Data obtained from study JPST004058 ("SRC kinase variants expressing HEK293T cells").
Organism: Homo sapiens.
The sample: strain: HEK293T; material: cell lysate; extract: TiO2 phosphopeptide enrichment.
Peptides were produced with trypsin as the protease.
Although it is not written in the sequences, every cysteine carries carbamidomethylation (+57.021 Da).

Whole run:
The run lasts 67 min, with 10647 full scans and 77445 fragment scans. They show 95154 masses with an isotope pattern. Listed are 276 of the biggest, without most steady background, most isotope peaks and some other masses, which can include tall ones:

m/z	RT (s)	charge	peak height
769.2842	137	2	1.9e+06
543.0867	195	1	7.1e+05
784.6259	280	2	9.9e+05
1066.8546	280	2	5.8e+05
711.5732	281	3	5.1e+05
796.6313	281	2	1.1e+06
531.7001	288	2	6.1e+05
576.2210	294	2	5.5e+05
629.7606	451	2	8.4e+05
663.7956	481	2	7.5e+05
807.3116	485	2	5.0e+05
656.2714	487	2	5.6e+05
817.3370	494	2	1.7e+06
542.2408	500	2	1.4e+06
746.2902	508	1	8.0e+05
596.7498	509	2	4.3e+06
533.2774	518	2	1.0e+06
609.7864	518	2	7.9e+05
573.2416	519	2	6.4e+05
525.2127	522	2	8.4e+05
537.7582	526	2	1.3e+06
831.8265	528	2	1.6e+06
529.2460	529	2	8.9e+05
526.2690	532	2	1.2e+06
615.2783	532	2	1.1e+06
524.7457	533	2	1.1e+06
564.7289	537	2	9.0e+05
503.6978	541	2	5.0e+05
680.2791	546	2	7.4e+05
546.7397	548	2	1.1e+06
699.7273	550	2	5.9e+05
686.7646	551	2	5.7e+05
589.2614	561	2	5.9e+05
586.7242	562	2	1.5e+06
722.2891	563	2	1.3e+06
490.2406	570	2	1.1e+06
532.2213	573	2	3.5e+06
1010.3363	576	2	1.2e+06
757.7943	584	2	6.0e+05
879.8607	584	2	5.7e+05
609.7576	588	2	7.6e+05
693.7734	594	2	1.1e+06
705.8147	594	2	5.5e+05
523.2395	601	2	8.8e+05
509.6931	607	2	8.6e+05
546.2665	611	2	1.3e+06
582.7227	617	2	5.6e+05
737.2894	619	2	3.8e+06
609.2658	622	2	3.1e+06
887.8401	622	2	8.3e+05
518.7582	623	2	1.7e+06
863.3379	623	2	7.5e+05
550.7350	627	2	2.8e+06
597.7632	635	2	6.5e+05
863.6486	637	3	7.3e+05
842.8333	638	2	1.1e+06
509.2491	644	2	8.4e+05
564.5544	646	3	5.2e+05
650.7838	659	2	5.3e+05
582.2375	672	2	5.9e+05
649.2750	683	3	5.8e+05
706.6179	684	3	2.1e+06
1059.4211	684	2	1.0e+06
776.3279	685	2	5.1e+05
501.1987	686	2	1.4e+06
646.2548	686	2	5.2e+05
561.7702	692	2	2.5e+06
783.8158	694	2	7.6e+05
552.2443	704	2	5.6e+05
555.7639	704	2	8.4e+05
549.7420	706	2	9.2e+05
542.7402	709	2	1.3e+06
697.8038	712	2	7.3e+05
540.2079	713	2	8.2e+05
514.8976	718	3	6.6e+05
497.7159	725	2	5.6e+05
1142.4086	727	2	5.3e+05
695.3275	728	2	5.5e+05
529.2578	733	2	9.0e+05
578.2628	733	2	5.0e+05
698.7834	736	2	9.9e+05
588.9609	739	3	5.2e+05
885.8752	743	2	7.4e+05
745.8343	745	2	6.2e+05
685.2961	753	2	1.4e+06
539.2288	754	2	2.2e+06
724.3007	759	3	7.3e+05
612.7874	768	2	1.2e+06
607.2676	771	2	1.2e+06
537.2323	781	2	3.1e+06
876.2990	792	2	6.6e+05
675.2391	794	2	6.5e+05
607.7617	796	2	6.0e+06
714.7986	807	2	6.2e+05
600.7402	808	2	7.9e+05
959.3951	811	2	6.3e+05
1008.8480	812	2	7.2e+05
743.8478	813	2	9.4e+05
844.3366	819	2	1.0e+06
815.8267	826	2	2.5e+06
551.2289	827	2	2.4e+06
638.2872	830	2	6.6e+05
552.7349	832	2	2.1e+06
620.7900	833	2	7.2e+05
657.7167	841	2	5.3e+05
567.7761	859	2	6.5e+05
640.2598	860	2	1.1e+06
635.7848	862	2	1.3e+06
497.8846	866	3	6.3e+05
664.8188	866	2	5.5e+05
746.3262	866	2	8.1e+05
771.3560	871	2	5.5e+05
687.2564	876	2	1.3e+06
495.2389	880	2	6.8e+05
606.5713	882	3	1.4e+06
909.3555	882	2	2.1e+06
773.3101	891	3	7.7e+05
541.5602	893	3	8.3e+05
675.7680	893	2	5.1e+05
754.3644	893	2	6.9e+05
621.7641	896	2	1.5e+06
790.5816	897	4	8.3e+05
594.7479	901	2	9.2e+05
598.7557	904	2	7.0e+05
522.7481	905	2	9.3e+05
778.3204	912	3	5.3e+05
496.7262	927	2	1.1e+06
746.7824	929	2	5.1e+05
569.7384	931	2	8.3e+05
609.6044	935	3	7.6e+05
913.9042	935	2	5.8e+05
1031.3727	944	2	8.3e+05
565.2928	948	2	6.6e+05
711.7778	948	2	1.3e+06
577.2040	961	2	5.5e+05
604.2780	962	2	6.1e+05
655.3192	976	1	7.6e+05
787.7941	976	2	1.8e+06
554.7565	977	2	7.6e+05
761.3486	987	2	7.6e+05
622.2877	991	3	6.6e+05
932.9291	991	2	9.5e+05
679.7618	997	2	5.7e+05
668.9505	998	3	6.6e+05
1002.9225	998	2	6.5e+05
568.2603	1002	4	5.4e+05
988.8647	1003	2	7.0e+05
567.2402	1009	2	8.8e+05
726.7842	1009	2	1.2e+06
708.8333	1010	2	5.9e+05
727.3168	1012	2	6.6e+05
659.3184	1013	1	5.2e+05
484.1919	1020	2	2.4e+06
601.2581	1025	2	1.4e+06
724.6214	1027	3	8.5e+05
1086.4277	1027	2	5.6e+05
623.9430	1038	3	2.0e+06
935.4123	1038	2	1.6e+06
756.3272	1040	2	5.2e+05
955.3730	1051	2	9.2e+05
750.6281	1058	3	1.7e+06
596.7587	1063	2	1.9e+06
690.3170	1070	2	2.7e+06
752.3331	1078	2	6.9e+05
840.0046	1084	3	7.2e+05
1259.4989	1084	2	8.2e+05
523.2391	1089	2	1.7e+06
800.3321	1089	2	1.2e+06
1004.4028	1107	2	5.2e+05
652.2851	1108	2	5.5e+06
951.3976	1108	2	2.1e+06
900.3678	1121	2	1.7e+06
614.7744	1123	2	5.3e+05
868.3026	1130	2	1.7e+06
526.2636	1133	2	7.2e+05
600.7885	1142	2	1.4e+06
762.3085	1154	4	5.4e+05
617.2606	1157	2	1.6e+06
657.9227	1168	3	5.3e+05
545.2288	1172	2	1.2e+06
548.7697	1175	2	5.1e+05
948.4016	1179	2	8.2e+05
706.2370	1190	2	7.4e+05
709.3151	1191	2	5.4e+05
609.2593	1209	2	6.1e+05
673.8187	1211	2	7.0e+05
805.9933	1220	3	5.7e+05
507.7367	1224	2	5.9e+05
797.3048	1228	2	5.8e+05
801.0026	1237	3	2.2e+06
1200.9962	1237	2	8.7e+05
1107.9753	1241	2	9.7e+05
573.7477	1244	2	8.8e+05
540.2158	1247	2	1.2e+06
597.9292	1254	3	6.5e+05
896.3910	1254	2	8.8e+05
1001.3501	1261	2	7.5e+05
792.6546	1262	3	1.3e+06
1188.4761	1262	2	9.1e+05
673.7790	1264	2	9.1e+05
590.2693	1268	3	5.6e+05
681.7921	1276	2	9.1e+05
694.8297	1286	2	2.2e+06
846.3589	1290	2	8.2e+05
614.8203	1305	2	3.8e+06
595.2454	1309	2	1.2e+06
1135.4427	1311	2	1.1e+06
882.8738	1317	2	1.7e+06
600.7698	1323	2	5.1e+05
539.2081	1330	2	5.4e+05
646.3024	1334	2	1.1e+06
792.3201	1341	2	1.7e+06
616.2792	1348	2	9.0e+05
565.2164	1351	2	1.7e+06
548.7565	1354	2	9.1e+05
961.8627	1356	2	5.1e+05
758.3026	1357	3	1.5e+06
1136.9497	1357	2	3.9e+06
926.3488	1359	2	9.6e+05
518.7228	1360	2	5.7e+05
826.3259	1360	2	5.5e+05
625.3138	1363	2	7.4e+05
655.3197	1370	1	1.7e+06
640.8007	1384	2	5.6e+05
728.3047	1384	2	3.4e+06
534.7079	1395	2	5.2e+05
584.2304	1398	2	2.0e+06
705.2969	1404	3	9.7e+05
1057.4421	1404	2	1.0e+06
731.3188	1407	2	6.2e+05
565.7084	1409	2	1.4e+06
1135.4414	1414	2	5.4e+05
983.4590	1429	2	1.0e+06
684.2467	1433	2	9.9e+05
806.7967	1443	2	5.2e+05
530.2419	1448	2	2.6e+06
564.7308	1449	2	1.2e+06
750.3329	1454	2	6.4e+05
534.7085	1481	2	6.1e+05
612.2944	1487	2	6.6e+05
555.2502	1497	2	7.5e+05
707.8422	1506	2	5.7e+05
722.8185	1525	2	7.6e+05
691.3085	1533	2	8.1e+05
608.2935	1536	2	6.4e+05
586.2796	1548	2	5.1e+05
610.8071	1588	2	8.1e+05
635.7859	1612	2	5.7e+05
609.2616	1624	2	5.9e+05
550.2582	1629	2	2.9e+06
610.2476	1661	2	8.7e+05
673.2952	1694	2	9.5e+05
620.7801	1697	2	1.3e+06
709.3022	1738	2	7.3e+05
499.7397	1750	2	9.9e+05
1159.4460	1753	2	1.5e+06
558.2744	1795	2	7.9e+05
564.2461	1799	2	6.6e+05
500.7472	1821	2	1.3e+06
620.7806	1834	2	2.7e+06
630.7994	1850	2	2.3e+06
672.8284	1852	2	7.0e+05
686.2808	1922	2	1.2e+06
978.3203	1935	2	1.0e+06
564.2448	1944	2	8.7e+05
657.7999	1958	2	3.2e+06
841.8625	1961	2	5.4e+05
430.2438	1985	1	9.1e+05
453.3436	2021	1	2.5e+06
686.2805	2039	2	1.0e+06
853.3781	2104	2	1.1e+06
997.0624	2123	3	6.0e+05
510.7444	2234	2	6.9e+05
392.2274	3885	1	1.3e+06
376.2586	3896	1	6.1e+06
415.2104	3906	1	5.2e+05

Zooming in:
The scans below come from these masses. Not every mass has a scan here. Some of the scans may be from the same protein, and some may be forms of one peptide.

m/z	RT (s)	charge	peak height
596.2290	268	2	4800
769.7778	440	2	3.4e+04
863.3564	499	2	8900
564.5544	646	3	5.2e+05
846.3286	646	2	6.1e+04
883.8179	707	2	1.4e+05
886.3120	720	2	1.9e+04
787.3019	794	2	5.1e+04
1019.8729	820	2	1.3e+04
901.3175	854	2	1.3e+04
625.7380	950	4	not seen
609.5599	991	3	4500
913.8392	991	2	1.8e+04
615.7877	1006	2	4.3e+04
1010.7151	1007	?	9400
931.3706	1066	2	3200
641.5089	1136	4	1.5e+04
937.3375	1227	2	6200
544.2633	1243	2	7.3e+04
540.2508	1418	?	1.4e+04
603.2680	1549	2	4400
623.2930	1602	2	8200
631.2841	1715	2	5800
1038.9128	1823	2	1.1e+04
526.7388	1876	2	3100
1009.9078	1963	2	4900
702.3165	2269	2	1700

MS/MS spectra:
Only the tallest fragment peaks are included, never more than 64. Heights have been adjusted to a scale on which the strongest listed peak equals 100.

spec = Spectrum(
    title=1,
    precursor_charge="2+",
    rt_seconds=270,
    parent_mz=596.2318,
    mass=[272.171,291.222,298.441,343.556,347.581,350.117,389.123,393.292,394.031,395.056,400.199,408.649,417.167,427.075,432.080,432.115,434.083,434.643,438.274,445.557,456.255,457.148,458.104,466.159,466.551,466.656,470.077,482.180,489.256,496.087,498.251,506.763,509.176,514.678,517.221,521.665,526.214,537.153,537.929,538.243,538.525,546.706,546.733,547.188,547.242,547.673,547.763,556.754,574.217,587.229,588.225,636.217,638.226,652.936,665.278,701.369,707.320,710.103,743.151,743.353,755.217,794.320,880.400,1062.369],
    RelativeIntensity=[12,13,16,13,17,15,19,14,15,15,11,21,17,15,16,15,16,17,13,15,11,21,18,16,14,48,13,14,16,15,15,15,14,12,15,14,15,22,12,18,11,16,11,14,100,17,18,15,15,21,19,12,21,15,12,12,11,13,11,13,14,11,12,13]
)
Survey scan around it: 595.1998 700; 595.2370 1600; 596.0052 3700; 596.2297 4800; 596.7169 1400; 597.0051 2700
Shortlist: {"S[Phospho]RSASS[Phospho]PSPR": "doubtful, 35%", "SRS[Phospho]ASS[Phospho]PSPR": "doubtful, 20%", "S[Phospho]RS[Phospho]ASSPSPR": "doubtful, 15%", "SRSAS[Phospho]S[Phospho]PSPR": "doubtful, 5%"}
Protein: E3 ubiquitin-protein ligase TRIP12 (TRIP12, Q14669), if the peptide is right
Assigned peaks for the leading candidate: 272.17: y2 +PR | 456.26: y4 +PS | 482.18: b4 | 509.18: b9^2 | 638.23: b6-98 | 547.24: prec-98^2 | 587.23: prec-18^2

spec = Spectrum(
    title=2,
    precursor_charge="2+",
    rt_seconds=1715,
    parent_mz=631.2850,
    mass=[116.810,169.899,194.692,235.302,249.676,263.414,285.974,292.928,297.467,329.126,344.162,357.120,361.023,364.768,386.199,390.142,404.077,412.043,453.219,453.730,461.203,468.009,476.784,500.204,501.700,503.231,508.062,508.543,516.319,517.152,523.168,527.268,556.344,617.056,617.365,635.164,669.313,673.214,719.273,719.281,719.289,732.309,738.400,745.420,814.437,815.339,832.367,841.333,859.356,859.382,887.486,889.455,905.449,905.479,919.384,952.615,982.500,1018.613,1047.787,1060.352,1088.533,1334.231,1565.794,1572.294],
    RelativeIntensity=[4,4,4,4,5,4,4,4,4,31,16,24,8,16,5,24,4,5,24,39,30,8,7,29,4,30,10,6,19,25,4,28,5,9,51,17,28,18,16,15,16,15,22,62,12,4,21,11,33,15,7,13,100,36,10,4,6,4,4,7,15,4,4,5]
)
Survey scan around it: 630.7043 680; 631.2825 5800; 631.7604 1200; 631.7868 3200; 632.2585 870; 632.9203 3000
Shortlist: {"Y[Phospho]LCQTLVER": "confident, 99%"}
Protein: Tetratricopeptide repeat protein 14 (TTC14, Q96N46)
Assigned peaks: 516.32: y4 | 617.37: y5 +T | 745.42: y6 +Q | 905.45: y7 +C | 357.12: b2 +Y[Phospho]L | 517.15: b3 +C | 859.36: b6 +QTL | 386.20: y3-17 | 841.33: b6-18 | 329.13: a2 | 390.14: internal CQT | 503.23: internal LCQT

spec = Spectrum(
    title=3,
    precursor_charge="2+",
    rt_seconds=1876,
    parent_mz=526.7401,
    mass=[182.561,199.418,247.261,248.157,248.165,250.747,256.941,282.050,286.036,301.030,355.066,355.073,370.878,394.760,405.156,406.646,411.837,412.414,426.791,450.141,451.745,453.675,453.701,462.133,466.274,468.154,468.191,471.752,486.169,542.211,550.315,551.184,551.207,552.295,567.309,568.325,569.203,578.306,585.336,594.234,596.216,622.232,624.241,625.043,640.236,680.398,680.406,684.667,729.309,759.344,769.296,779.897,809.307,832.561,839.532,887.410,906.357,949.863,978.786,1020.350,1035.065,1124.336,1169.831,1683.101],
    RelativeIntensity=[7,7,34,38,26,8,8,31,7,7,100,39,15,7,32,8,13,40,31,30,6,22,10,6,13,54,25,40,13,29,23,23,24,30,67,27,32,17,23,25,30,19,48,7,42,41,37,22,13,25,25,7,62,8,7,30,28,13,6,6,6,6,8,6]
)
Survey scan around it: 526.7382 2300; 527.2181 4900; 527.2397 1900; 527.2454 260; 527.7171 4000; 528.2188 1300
Shortlist: {"EY[Phospho]LTAFTK": "confident, 99%"}
Protein: Pre-mRNA cleavage complex 2 protein Pcf11 (PCF11, O94913)
Assigned peaks: 248.16: y2 +TK | 466.27: y4 +AF | 567.31: y5 +T | 680.40: y6 +L | 486.17: b3 +EY[Phospho]L | 906.36: b7 | 453.70: y7-17^2 | 355.07: b2-18 | 468.15: b3-18 | 569.20: b4-18 | 640.24: b5-18

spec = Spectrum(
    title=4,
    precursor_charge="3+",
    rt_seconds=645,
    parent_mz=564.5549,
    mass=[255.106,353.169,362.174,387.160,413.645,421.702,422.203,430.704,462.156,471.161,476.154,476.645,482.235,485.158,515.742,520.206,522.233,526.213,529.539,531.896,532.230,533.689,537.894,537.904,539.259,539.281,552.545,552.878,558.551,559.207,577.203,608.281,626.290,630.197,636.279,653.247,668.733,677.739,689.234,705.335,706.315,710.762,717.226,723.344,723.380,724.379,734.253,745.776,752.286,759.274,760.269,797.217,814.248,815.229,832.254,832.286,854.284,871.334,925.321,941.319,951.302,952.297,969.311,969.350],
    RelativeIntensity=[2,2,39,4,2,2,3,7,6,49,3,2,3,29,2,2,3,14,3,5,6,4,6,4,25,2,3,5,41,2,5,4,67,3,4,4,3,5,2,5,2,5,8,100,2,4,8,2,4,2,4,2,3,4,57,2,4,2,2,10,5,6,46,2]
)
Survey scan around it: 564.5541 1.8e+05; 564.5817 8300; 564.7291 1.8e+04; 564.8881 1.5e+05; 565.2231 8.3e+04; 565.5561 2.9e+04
Shortlist: {"DRDY[Phospho]SDHPSGGSYR": "confident, 99%"}
Protein: RNA-binding motif protein, X chromosome (RBMX, P38159) (or a close relative)
Assigned peaks: 482.24: y4 | 539.26: y5 +G | 626.29: y6 +S | 723.34: y7 +P | 362.17: y7^2 | 430.70: y8^2 +H | 653.25: y11^2 +Y[Phospho]SD | 710.76: y12^2 +D | 526.21: y13^3 +R | 387.16: b3 +DRD | 630.20: b4 +Y[Phospho] | 717.23: b5 +S | 832.25: b6 +D | 969.31: b7 +H | 485.16: b7^2 | 533.69: b8^2 +P | 577.20: b9^2 +S | 677.74: b12^2 +GGS | 759.27: b13^2 +Y | 522.23: y5-17 | 608.28: y6-18 | 705.34: y7-18 | 706.32: y7-17 | 353.17: y7-18^2 | 421.70: y8-18^2 | 255.11: b2-17 | 814.25: b6-18 | 815.23: b6-17 | 951.30: b7-18 | 952.30: b7-17 | 476.15: b7-18^2 | 476.65: b7-17^2 | 668.73: b12-18^2 | 689.23: a5 | 941.32: a7 | 531.90: prec-98^3 | 558.55: prec-18^3 | 532.23: prec-98^3+i

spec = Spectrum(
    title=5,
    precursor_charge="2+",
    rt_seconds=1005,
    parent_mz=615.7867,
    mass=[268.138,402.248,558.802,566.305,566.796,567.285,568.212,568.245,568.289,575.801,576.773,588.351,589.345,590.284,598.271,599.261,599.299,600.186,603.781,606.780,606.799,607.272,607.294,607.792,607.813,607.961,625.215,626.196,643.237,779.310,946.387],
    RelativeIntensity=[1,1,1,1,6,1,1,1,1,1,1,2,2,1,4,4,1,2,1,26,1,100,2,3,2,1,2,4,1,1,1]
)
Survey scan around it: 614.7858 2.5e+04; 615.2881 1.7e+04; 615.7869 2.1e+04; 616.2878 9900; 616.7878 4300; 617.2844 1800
Shortlist: {"QRY[Phospho]DSVINR": "fairly confident, 90%"}
Protein: Pre-mRNA cleavage complex 2 protein Pcf11 (PCF11, O94913)
Assigned peaks: 402.25: y3 +INR | 588.35: y5 +SV | 946.39: y7 +Y[Phospho]D | 268.14: b2-17 | 625.22: b4-18 | 626.20: b4-17 | 566.80: prec-98^2 | 606.78: prec-18^2 | 607.27: prec-17^2

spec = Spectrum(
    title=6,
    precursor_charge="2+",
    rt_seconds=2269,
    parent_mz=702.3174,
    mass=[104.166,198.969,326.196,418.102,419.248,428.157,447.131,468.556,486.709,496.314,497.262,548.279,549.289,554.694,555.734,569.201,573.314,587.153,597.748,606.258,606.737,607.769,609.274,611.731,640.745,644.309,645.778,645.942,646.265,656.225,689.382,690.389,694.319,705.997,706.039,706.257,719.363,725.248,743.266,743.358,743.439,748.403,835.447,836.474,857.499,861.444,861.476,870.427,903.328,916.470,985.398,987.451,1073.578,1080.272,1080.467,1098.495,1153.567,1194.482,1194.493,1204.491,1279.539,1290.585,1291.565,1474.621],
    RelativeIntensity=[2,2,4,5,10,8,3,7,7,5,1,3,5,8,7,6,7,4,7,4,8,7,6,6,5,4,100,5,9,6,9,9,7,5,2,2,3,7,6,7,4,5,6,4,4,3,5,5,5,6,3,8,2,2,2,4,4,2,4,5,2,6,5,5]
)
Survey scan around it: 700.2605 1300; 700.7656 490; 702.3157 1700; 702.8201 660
Shortlist: {"LPDY[Phospho]SSIEIMR": "confident, 99%"}
Protein: E3 ubiquitin-protein ligase TRIP12 (TRIP12, Q14669)
Assigned peaks: 419.25: y3 +IMR | 548.28: y4 +E | 748.40: y6 +SI | 835.45: y7 +S | 645.78: y10^2 +PDY[Phospho] | 569.20: b4 | 656.23: b5 +S | 743.27: b6 +S | 985.40: b8 +IE | 1098.50: b9 +I | 725.25: b6-18 | 1080.47: b9-18 | 418.10: internal Y[Phospho]SS

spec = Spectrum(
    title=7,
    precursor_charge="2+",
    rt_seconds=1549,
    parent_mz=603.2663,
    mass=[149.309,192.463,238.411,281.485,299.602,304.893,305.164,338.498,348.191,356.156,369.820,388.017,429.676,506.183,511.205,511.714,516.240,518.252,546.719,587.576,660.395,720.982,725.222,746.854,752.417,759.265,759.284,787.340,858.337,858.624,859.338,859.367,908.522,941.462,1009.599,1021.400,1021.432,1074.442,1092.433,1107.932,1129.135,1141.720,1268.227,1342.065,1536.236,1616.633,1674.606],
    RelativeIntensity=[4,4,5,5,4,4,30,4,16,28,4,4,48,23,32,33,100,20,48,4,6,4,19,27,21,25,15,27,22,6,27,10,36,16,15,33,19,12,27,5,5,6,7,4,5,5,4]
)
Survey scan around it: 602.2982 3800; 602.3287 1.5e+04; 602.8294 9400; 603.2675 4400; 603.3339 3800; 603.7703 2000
Shortlist: {"IAYVY[Phospho]PDER": "confident, 99%"}
Protein: Histone-lysine N-methyltransferase SETD7 (SETD7, Q8WTS6)
Assigned peaks: 516.24: y4 | 759.27: y5 +Y[Phospho] | 858.34: y6 +V | 429.68: y6^2 | 1021.40: y7 +Y | 511.21: y7^2 | 1092.43: y8 +A | 546.72: y8^2 | 348.19: b3 +IAY | 787.34: b6 +VY[Phospho]P

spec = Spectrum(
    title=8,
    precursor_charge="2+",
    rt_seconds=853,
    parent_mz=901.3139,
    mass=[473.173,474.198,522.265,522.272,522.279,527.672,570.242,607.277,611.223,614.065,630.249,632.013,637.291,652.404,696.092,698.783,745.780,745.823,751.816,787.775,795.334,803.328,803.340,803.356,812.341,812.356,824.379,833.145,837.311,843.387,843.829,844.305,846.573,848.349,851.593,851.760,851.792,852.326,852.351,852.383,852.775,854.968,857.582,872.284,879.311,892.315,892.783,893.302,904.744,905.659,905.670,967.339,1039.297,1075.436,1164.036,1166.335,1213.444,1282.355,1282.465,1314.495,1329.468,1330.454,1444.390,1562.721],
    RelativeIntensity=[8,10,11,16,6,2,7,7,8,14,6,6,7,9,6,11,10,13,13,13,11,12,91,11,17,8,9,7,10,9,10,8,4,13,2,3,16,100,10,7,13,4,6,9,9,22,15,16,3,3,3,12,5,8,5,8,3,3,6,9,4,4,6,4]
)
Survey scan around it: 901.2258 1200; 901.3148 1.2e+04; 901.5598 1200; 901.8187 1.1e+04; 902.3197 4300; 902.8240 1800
Shortlist: {"DYGHS[Phospho]SS[Phospho]RDDYPSR": "doubtful, 25%", "DYGHS[Phospho]S[Phospho]SRDDYPSR": "doubtful, 25%", "DYGHSS[Phospho]S[Phospho]RDDYPSR": "doubtful, 20%", "DY[Phospho]GHSSS[Phospho]RDDYPSR": "doubtful, 10%"}
Protein: RNA-binding motif protein, X chromosome (RBMX, P38159) (or a close relative), if the peptide is right
Assigned peaks for the leading candidate: 522.27: y4 | 637.29: y5 +D | 1075.44: y8 +S[Phospho]RD | 1329.47: y10 +S[Phospho]S | 473.17: b4 | 852.33: prec-98^2 | 892.32: prec-18^2

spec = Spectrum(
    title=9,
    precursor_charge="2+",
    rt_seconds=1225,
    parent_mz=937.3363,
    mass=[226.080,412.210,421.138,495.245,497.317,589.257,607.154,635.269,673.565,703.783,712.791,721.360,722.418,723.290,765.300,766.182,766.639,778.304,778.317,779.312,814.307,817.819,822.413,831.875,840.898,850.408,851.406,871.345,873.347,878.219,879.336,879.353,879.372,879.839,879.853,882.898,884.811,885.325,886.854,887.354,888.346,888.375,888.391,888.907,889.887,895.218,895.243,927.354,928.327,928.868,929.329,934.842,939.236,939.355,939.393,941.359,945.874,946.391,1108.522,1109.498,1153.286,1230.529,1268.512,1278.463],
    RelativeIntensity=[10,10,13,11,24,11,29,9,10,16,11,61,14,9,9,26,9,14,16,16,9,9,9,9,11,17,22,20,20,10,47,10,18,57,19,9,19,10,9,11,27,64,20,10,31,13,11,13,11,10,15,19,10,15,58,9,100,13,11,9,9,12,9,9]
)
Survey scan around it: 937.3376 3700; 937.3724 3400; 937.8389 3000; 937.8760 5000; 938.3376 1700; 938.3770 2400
Shortlist: {"IDHQNIEEECSS[Phospho]MDS": "leaning, 80%", "IDHQNIEEECS[Phospho]SMDS": "doubtful, 15%"}
Protein: WD repeat-containing protein 26 (WDR26, Q9H7D7)
Assigned peaks for the leading candidate: 766.18: y6 | 895.22: y7 +E | 1153.29: y9 +EE | 721.36: b6 | 850.41: b7 +E | 1268.51: b10 +EEC | 884.81: b14^2 | 421.14: y4-98 | 712.79: b12-98^2 | 778.32: b13-98^2 | 822.41: a7 | 888.35: prec-98^2 | 928.33: prec-18^2

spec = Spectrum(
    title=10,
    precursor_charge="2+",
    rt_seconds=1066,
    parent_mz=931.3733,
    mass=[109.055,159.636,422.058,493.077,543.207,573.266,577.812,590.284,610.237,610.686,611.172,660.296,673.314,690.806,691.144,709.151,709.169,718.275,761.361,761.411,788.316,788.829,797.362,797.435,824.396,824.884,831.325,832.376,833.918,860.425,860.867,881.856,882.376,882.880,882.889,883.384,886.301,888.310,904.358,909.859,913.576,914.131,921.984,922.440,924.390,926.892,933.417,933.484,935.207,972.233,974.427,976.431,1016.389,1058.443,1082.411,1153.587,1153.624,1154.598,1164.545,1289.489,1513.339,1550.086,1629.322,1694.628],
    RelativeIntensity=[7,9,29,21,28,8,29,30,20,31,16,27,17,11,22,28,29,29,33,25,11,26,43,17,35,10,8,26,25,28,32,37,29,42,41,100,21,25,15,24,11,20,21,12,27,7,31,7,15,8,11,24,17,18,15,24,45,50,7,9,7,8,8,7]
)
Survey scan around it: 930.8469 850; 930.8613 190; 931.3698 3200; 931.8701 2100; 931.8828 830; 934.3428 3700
Shortlist: {"S[Phospho]EASSS[Phospho]PPVVTSSSHSR": "tentative, 55%", "S[Phospho]EAS[Phospho]SSPPVVTSSSHSR": "doubtful, 20%", "S[Phospho]EASS[Phospho]SPPVVTSSSHSR": "doubtful, 10%"}
Protein: Transcription factor SOX-2 (SOX2, P48431)
Assigned peaks for the leading candidate: 573.27: y5 | 660.30: y6 +S | 761.36: y7 +T | 860.43: y8 +V | 1153.59: y11 +PPV | 709.15: b6 | 1289.49: b12 | 611.17: b6-98 | 691.14: b6-18 | 904.36: b9-98 | 882.38: prec-98^2 | 882.88: prec-98^2+i

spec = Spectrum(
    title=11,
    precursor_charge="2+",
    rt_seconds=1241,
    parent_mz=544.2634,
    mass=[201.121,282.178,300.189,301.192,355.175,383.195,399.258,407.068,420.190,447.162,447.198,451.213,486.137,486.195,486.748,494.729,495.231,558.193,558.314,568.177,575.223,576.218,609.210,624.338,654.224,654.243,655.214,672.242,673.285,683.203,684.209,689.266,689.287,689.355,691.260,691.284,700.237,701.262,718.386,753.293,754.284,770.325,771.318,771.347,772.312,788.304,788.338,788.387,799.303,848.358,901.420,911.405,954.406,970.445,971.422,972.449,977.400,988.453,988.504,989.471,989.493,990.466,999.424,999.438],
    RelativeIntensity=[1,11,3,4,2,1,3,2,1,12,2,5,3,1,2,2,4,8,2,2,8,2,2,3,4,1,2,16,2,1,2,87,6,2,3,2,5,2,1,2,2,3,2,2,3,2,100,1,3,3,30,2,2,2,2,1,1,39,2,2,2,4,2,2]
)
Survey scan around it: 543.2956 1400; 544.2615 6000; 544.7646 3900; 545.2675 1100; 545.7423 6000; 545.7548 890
Shortlist: {"VSIVNQY[Phospho]GK": "confident, 99%"}
Protein: RNA exonuclease 4 (REXO4, Q9GZR2)
Assigned peaks: 447.16: y3 +Y[Phospho]GK | 575.22: y4 +Q | 689.27: y5 +N | 788.34: y6 +V | 901.42: y7 +I | 451.21: y7^2 | 988.45: y8 +S | 494.73: y8^2 | 300.19: b3 +VSI | 399.26: b4 +V | 558.19: y4-17 | 672.24: y5-17 | 970.45: y8-18 | 971.42: y8-17 | 282.18: b3-18 | 624.34: b6-17 | 486.14: internal NQY[Phospho]

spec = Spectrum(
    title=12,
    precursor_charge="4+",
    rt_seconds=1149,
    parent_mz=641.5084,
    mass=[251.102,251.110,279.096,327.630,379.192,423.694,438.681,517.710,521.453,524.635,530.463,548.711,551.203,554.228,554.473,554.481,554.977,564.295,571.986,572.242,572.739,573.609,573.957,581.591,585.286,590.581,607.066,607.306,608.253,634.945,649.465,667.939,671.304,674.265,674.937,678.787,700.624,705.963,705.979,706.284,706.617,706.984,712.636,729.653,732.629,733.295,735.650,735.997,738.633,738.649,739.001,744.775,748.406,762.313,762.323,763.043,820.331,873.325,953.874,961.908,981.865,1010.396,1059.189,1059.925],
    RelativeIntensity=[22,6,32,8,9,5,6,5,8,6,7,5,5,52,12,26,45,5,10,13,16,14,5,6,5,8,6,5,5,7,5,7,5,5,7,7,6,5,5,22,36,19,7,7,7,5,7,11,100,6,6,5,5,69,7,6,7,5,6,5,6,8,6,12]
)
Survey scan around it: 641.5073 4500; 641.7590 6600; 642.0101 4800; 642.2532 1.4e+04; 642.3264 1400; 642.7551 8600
Shortlist: {"DYAPPPRDYTY[Phospho]RDY[Phospho]GHSSSR": "tentative, 55%", "DYAPPPRDY[Phospho]TYRDY[Phospho]GHSSSR": "doubtful, 25%"}
Protein: RNA-binding motif protein, X chromosome (RBMX, P38159) (or a close relative), if the peptide is right
Assigned peaks for the leading candidate: 873.33: y7 | 572.74: y9^2 +RD | 744.78: y11^2 +TY[Phospho] | 551.20: y12^3 +Y | 1010.40: y15^2 +PRD | 706.28: y16^3 +P | 738.63: y17^3 +P | 554.23: y17^4 | 762.31: y18^3 +A | 571.99: y18^4 | 279.10: b2 +DY | 251.10: a2 | 554.47: y17^4+i | 554.48: y17^4+i | 572.24: y18^4+i | 706.62: y16^3+i

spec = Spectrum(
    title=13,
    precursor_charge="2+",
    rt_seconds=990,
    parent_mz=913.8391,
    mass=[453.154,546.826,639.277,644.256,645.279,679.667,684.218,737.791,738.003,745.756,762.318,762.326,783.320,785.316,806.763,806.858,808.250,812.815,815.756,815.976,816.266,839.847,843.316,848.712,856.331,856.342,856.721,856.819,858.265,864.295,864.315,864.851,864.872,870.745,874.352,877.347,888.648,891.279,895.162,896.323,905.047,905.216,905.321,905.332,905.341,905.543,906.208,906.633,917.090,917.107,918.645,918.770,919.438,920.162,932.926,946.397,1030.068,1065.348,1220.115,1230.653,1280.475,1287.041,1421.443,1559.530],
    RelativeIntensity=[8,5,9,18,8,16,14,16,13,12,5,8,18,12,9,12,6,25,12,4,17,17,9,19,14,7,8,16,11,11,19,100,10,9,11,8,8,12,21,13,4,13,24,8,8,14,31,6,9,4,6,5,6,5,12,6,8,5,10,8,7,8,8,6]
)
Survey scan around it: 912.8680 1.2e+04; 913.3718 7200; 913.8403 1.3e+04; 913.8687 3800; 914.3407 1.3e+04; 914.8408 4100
Shortlist: {"DSYSSSRS[Phospho]DLY[Phospho]SSGR": "tentative, 50%", "DSY[Phospho]SSSRSDLY[Phospho]SSGR": "doubtful, 25%", "DSYSS[Phospho]SRSDLY[Phospho]SSGR": "doubtful, 5%", "DSYSSS[Phospho]RSDLY[Phospho]SSGR": "doubtful, 5%"}
Protein: RNA-binding motif protein, X chromosome (RBMX, P38159)
Assigned peaks for the leading candidate: 762.32: y6 | 877.35: y7 +D | 812.82: y13^2 | 856.33: y14^2 +S | 453.15: b4 | 783.32: b7 +SSR | 1065.35: b9 +S[Phospho]D | 1421.44: b11 +LY[Phospho] | 745.76: b12-18^2 | 864.85: prec-98^2 | 905.32: prec-17^2

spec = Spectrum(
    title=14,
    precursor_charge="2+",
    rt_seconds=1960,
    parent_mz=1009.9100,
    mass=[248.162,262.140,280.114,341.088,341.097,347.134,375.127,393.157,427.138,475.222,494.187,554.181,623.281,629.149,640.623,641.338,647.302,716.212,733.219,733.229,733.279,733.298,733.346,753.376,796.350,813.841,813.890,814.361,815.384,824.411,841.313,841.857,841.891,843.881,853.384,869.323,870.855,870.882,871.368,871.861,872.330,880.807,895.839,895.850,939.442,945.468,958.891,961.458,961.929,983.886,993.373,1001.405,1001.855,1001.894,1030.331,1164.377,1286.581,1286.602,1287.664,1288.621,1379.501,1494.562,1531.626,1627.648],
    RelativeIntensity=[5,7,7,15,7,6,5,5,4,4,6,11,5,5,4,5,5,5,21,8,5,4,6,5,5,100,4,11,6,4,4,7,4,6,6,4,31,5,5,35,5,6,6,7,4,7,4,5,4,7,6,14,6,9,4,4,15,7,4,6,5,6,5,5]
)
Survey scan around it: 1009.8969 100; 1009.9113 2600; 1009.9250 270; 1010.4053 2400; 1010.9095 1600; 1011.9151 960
Shortlist: {"DYNPY[Phospho]PYSDAINTYDK": "confident, 99%"}
Protein: CLIP-associating protein 1 (CLASP1, Q7Z460)
Assigned peaks: 262.14: y2 +DK | 753.38: y6 | 824.41: y7 +A | 939.44: y8 +D | 1286.58: y11 +PYS | 813.84: y13^2 +PY[Phospho] | 870.86: y14^2 +N | 733.22: b5 | 1379.50: b11 | 375.13: b3-18 | 494.19: internal NTYD | 647.30: internal PYSDAI

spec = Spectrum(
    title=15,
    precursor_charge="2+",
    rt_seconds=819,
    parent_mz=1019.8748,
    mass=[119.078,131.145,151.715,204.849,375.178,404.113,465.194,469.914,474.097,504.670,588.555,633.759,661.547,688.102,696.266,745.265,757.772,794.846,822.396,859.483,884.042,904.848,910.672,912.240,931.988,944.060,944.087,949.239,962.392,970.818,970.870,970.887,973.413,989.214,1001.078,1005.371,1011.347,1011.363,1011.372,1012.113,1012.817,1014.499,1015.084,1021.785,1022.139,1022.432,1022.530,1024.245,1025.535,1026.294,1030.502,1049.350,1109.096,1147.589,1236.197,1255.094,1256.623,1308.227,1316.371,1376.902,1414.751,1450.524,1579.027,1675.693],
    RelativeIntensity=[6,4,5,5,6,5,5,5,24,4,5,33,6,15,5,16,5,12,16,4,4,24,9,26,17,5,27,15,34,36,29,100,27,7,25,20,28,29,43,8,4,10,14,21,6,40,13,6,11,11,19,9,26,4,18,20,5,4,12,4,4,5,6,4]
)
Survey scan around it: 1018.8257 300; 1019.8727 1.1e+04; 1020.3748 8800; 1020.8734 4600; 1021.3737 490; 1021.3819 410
Shortlist: {"DDY[Phospho]PSRGY[Phospho]SDRDGYGR": "doubtful, 25%", "DDY[Phospho]PSRGYS[Phospho]DRDGYGR": "doubtful, 15%", "DDY[Phospho]PSRGYSDRDGY[Phospho]GR": "doubtful, 10%", "DDY[Phospho]PS[Phospho]RGYSDRDGYGR": "doubtful, 5%"}
Protein: RNA-binding motif protein, X chromosome (RBMX, P38159), if the peptide is right
Assigned peaks for the leading candidate: 904.85: y14^2 | 474.10: b3 +DDY[Phospho] | 1316.37: b10 | 970.89: prec-98^2 | 1011.36: prec-17^2

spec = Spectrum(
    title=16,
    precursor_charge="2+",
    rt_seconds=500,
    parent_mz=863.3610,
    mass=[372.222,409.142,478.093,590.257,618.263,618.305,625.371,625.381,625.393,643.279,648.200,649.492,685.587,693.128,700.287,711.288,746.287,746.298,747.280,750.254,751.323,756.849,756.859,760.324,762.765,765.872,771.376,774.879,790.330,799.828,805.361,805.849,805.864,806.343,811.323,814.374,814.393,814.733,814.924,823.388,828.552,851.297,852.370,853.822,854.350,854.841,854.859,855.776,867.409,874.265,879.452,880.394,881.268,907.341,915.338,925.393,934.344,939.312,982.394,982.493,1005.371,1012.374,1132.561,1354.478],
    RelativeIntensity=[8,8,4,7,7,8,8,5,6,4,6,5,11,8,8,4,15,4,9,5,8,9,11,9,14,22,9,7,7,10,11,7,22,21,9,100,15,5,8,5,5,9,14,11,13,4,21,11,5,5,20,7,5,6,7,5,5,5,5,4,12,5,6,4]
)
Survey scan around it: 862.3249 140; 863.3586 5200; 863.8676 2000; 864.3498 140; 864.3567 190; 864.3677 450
Shortlist: {"DHSS[Phospho]SRPSS[Phospho]PRPQK": "tentative, 40%", "DHSSS[Phospho]RPSS[Phospho]PRPQK": "doubtful, 30%", "DHS[Phospho]SSRPSS[Phospho]PRPQK": "doubtful, 20%"}
Protein: BTB/POZ domain-containing protein 10 (BTBD10, Q9BSF8)
Assigned peaks for the leading candidate: 372.22: y3 +PQK | 625.38: y5 +PR | 1132.56: y9 | 805.85: y13^2 | 750.25: b6 | 934.34: b8 +PS | 1354.48: b11 +S[Phospho]PR | 756.86: y13-98^2 | 409.14: b4-98 | 814.37: prec-98^2 | 854.35: prec-18^2 | 854.84: prec-17^2 | 854.86: prec-18^2+i

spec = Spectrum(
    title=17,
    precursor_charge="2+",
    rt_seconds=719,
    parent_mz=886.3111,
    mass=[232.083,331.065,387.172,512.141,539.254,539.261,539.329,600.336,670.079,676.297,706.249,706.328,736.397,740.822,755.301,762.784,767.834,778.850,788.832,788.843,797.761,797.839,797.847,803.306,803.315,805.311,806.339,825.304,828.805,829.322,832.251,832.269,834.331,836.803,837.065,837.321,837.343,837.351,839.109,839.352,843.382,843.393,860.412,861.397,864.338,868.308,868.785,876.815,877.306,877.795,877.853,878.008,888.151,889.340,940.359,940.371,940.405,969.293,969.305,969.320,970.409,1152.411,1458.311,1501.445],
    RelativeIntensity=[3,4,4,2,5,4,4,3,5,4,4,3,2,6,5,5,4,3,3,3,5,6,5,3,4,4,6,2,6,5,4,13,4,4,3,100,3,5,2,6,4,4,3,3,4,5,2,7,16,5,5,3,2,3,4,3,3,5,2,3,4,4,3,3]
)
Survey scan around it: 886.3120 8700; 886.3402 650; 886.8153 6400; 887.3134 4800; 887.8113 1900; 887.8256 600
Shortlist: {"DRDY[Phospho]SDHPSGGSY[Phospho]R": "tentative, 50%", "DRDY[Phospho]SDHPS[Phospho]GGSYR": "doubtful, 30%"}
Protein: RNA-binding motif protein, X chromosome (RBMX, P38159) (or a close relative), if the peptide is right
Assigned peaks for the leading candidate: 706.25: y6 | 803.31: y7 +P | 940.37: y8 +H | 828.81: y13^2 | 832.25: b6 | 969.31: b7 +H | 837.32: prec-98^2 | 877.31: prec-18^2 | 877.80: prec-17^2

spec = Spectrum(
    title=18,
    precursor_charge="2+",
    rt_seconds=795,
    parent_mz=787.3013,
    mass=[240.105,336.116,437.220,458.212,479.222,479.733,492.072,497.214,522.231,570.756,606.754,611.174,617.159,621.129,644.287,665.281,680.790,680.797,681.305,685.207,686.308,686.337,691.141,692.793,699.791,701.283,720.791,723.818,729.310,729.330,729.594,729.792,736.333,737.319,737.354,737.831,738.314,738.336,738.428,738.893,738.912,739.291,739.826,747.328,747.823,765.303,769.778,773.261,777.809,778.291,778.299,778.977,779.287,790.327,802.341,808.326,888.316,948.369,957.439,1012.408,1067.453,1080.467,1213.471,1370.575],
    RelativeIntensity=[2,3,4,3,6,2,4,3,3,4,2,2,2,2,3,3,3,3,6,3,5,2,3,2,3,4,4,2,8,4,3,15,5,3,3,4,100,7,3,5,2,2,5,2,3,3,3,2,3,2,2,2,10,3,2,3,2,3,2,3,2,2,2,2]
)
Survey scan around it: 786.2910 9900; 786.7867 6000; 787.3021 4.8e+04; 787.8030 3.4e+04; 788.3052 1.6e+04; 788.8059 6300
Shortlist: {"DGYGGS[Phospho]RDSYSSSR": "fairly confident, 85%"}
Protein: RNA-binding motif protein, X chromosome (RBMX, P38159) (or a close relative)
Assigned peaks: 686.31: y6 | 957.44: y8 +RD | 479.22: y8^2 | 701.28: y12^2 | 729.79: y13^2 +G | 336.12: b3 +DGY | 617.16: b6 +GGS[Phospho] | 773.26: b7 +R | 570.76: y11-98^2 | 680.80: y13-98^2 | 738.31: prec-98^2 | 778.29: prec-18^2 | 522.23: internal RDSY

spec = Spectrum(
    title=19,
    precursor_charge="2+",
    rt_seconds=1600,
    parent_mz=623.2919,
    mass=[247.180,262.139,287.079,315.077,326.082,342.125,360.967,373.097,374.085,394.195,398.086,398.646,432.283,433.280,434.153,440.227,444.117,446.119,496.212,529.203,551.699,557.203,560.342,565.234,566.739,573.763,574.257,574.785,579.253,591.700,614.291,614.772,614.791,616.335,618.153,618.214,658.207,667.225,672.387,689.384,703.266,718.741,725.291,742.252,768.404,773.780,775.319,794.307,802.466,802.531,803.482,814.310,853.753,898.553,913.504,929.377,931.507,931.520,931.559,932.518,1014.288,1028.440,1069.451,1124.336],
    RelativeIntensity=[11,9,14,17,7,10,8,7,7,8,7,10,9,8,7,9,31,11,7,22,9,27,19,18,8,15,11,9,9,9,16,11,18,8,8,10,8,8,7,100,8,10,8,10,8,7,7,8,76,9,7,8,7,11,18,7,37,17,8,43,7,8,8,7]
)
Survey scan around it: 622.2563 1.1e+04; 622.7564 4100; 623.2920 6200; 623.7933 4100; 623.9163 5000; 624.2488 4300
Shortlist: {"AY[Phospho]ELEQSVVK": "confident, 99%"}
Protein: Phosphorylase b kinase regulatory subunit alpha, skeletal muscle isoform (PHKA1, P46020)
Assigned peaks: 432.28: y4 | 560.34: y5 +Q | 689.38: y6 +E | 802.47: y7 +L | 931.51: y8 +E | 315.08: b2 +AY[Phospho] | 444.12: b3 +E | 557.20: b4 +L | 814.31: b6 +EQ | 913.50: y8-18 | 287.08: a2 | 614.29: prec-18^2 | 614.77: prec-17^2 | 614.79: prec-18^2+i | 932.52: y8+i

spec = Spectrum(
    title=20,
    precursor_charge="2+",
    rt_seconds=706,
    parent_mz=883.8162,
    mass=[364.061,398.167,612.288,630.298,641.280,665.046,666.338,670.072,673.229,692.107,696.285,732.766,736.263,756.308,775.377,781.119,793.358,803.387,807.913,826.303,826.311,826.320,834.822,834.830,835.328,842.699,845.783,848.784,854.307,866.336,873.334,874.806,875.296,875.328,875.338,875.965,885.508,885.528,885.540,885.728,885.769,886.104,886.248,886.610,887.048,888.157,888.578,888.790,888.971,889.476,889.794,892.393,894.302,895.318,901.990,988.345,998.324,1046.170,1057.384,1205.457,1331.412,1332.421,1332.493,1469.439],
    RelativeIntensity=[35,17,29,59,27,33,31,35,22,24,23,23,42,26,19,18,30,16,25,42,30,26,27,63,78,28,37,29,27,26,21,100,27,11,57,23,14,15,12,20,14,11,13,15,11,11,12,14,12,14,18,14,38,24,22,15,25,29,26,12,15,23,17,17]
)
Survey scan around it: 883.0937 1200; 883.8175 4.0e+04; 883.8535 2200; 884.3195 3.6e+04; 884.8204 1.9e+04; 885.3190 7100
Shortlist: {"DY[Phospho]TYRDY[Phospho]GHSSSR": "tentative, 50%", "DYTY[Phospho]RDY[Phospho]GHSSSR": "doubtful, 35%", "DYT[Phospho]YRDY[Phospho]GHSSSR": "doubtful, 5%"}
Protein: RNA-binding motif protein, X chromosome (RBMX, P38159) (or a close relative)
Assigned peaks for the leading candidate: 630.30: y6 | 873.33: y7 +Y[Phospho] | 988.35: y8 +D | 826.30: y12^2 | 894.30: b6 | 1331.41: b9 +Y[Phospho]GH | 612.29: y6-18 | 834.82: prec-98^2 | 874.81: prec-18^2 | 875.30: prec-17^2 | 1332.42: b9+i

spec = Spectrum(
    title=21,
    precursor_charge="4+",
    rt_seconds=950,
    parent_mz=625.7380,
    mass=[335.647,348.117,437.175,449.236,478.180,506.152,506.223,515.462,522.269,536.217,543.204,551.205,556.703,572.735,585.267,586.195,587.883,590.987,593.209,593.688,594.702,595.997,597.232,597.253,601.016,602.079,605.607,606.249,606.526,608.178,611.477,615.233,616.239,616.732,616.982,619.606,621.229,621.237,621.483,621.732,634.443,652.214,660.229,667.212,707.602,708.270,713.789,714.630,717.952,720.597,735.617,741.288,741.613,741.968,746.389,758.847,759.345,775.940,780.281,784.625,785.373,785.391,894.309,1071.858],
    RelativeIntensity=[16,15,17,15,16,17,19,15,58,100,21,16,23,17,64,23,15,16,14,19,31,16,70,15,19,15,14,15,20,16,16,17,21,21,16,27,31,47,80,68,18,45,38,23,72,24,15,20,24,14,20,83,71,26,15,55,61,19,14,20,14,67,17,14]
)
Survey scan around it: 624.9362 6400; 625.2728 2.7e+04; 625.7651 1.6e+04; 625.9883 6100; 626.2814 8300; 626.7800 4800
Shortlist: {"DYTY[Phospho]RDY[Phospho]GHSSSRDDYPSR": "tentative, 50%", "DY[Phospho]TYRDY[Phospho]GHSSSRDDYPSR": "doubtful, 35%"}
Protein: RNA-binding motif protein, X chromosome (RBMX, P38159) (or a close relative)
Assigned peaks for the leading candidate: 522.27: y4 | 585.27: y10^2 | 536.22: y13^3 +Y[Phospho]GH | 707.60: y16^3 +Y[Phospho]RD | 741.29: y17^3 +T | 894.31: b6 | 660.23: b15^3 | 775.94: b18^3 +YPS | 621.24: prec-18^4 | 621.48: prec-17^4 | 621.73: prec-17^4+i

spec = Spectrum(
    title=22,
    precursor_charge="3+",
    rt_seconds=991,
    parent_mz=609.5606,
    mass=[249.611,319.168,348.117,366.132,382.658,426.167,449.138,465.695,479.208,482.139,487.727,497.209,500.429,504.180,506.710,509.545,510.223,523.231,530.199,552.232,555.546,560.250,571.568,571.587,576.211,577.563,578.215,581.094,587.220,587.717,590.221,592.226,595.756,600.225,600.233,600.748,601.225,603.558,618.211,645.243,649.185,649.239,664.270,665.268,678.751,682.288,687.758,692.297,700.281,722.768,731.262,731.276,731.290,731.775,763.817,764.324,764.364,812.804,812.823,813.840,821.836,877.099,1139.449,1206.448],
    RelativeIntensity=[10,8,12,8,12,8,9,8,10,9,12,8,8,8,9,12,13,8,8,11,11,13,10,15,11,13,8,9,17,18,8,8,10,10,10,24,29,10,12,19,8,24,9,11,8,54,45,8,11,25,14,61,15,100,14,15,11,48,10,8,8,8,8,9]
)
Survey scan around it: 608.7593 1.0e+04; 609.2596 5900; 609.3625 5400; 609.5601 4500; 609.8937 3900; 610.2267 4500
Shortlist: {"DSYSSSRS[Phospho]DLY[Phospho]SSGR": "tentative, 45%", "DSYSSS[Phospho]RSDLY[Phospho]SSGR": "doubtful, 15%", "DSYSSSRS[Phospho]DLYS[Phospho]SGR": "doubtful, 10%"}
Protein: RNA-binding motif protein, X chromosome (RBMX, P38159), if the peptide is right
Assigned peaks for the leading candidate: 319.17: y3 +SGR | 649.24: y5 +Y[Phospho]S | 687.76: y11^2 | 731.28: y12^2 +S | 812.80: y13^2 +Y | 366.13: b3 +DSY | 678.75: y11-18^2 | 682.29: y12-98^2 | 722.77: y12-17^2 | 763.82: y13-98^2 | 348.12: b3-18 | 603.56: prec-18^3 | 731.78: y12^2+i | 764.32: y13-98^2+i

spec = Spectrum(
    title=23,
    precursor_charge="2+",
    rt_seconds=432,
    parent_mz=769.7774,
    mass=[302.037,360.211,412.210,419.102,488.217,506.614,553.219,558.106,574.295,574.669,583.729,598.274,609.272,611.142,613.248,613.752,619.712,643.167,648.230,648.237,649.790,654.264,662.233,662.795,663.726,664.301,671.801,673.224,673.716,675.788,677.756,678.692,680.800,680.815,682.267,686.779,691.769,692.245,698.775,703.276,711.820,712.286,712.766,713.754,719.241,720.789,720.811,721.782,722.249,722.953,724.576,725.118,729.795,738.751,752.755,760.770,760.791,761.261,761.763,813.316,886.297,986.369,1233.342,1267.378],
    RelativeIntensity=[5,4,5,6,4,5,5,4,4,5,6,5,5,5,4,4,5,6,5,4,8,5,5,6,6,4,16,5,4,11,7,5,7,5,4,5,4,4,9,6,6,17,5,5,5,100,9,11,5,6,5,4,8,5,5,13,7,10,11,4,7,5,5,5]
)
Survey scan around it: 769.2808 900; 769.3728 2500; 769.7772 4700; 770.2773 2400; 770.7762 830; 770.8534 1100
Shortlist: {"SQGCS[Phospho]RETS[Phospho]PNR": "tentative, 55%", "SQGCSRET[Phospho]S[Phospho]PNR": "doubtful, 15%", "SQGCS[Phospho]RET[Phospho]SPNR": "doubtful, 5%", "S[Phospho]QGCSRETS[Phospho]PNR": "doubtful, 5%"}
Protein: CLIP-associating protein 1 (CLASP1, Q7Z460)
Assigned peaks for the leading candidate: 553.22: y4 | 654.26: y5 +T | 662.23: y10^2 | 613.25: y10-98^2 | 1233.34: b10-17 | 673.72: b11-18^2 | 720.79: prec-98^2 | 760.77: prec-18^2 | 761.26: prec-17^2 | 613.75: y10-98^2+i | 761.76: prec-17^2+i

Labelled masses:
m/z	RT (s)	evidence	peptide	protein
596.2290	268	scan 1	S[Phospho]RSASS[Phospho]PSPR (only a guess)	TRIP12, if the peptide is right
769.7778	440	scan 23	SQGCS[Phospho]RETS[Phospho]PNR (site uncertain)	CLASP1
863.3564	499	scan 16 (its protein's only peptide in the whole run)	DHSS[Phospho]SRPSS[Phospho]PRPQK (site uncertain)	BTBD10 (rests on one peptide)
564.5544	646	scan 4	DRDY[Phospho]SDHPSGGSYR	RBMX (or a close relative)
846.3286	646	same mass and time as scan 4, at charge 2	DRDY[Phospho]SDHPSGGSYR	RBMX (or a close relative)
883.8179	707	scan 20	DY[Phospho]TYRDY[Phospho]GHSSSR (site uncertain)	RBMX (or a close relative)
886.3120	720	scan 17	DRDY[Phospho]SDHPSGGSY[Phospho]R (only a guess)	RBMX (or a close relative), if the peptide is right
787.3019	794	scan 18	DGYGGS[Phospho]RDSYSSSR	RBMX (or a close relative)
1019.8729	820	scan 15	DDY[Phospho]PSRGY[Phospho]SDRDGYGR (only a guess)	RBMX, if the peptide is right
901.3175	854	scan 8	DYGHS[Phospho]SS[Phospho]RDDYPSR (only a guess)	RBMX (or a close relative), if the peptide is right
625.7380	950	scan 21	DYTY[Phospho]RDY[Phospho]GHSSSRDDYPSR (site uncertain)	RBMX (or a close relative)
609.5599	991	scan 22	DSYSSSRS[Phospho]DLY[Phospho]SSGR (only a guess)	RBMX, if the peptide is right
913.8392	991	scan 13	DSYSSSRS[Phospho]DLY[Phospho]SSGR (site uncertain)	RBMX
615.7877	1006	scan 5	QRY[Phospho]DSVINR	PCF11
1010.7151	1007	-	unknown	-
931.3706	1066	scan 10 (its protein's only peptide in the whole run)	S[Phospho]EASSS[Phospho]PPVVTSSSHSR (site uncertain)	SOX2 (rests on one peptide)
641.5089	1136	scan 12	DYAPPPRDYTY[Phospho]RDY[Phospho]GHSSSR (uncertain)	RBMX (or a close relative), if the peptide is right
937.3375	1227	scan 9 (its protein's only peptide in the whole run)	IDHQNIEEECSS[Phospho]MDS (site uncertain)	WDR26 (rests on one peptide)
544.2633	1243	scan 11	VSIVNQY[Phospho]GK	REXO4
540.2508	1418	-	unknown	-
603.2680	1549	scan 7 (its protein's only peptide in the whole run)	IAYVY[Phospho]PDER	SETD7 (rests on one peptide)
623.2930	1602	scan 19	AY[Phospho]ELEQSVVK	PHKA1
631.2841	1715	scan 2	Y[Phospho]LCQTLVER	TTC14
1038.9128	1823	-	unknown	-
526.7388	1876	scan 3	EY[Phospho]LTAFTK	PCF11
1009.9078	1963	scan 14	DYNPY[Phospho]PYSDAINTYDK	CLASP1
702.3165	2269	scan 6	LPDY[Phospho]SSIEIMR	TRIP12

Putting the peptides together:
- Scans 3 and 5: 2 peptides of Pre-mRNA cleavage complex 2 protein Pcf11 (PCF11, O94913). These scans cover residues 87-94 and 1328-1336 of its 1555 residues.
- Scans 4, 13, 18, 20 and 21: 5 peptides of RNA-binding motif protein, X chromosome (RBMX, P38159). These scans cover residues 240-258, 269-282 and 318-339 of its 391 residues. 4 of the peptides could also come from a close relative. Scans 8, 12, 15, 17 and 22 may belong here too.
- Scans 14 and 23: 2 peptides of CLIP-associating protein 1 (CLASP1, Q7Z460). These scans cover residues 723-734 and 1263-1278 of its 1538 residues.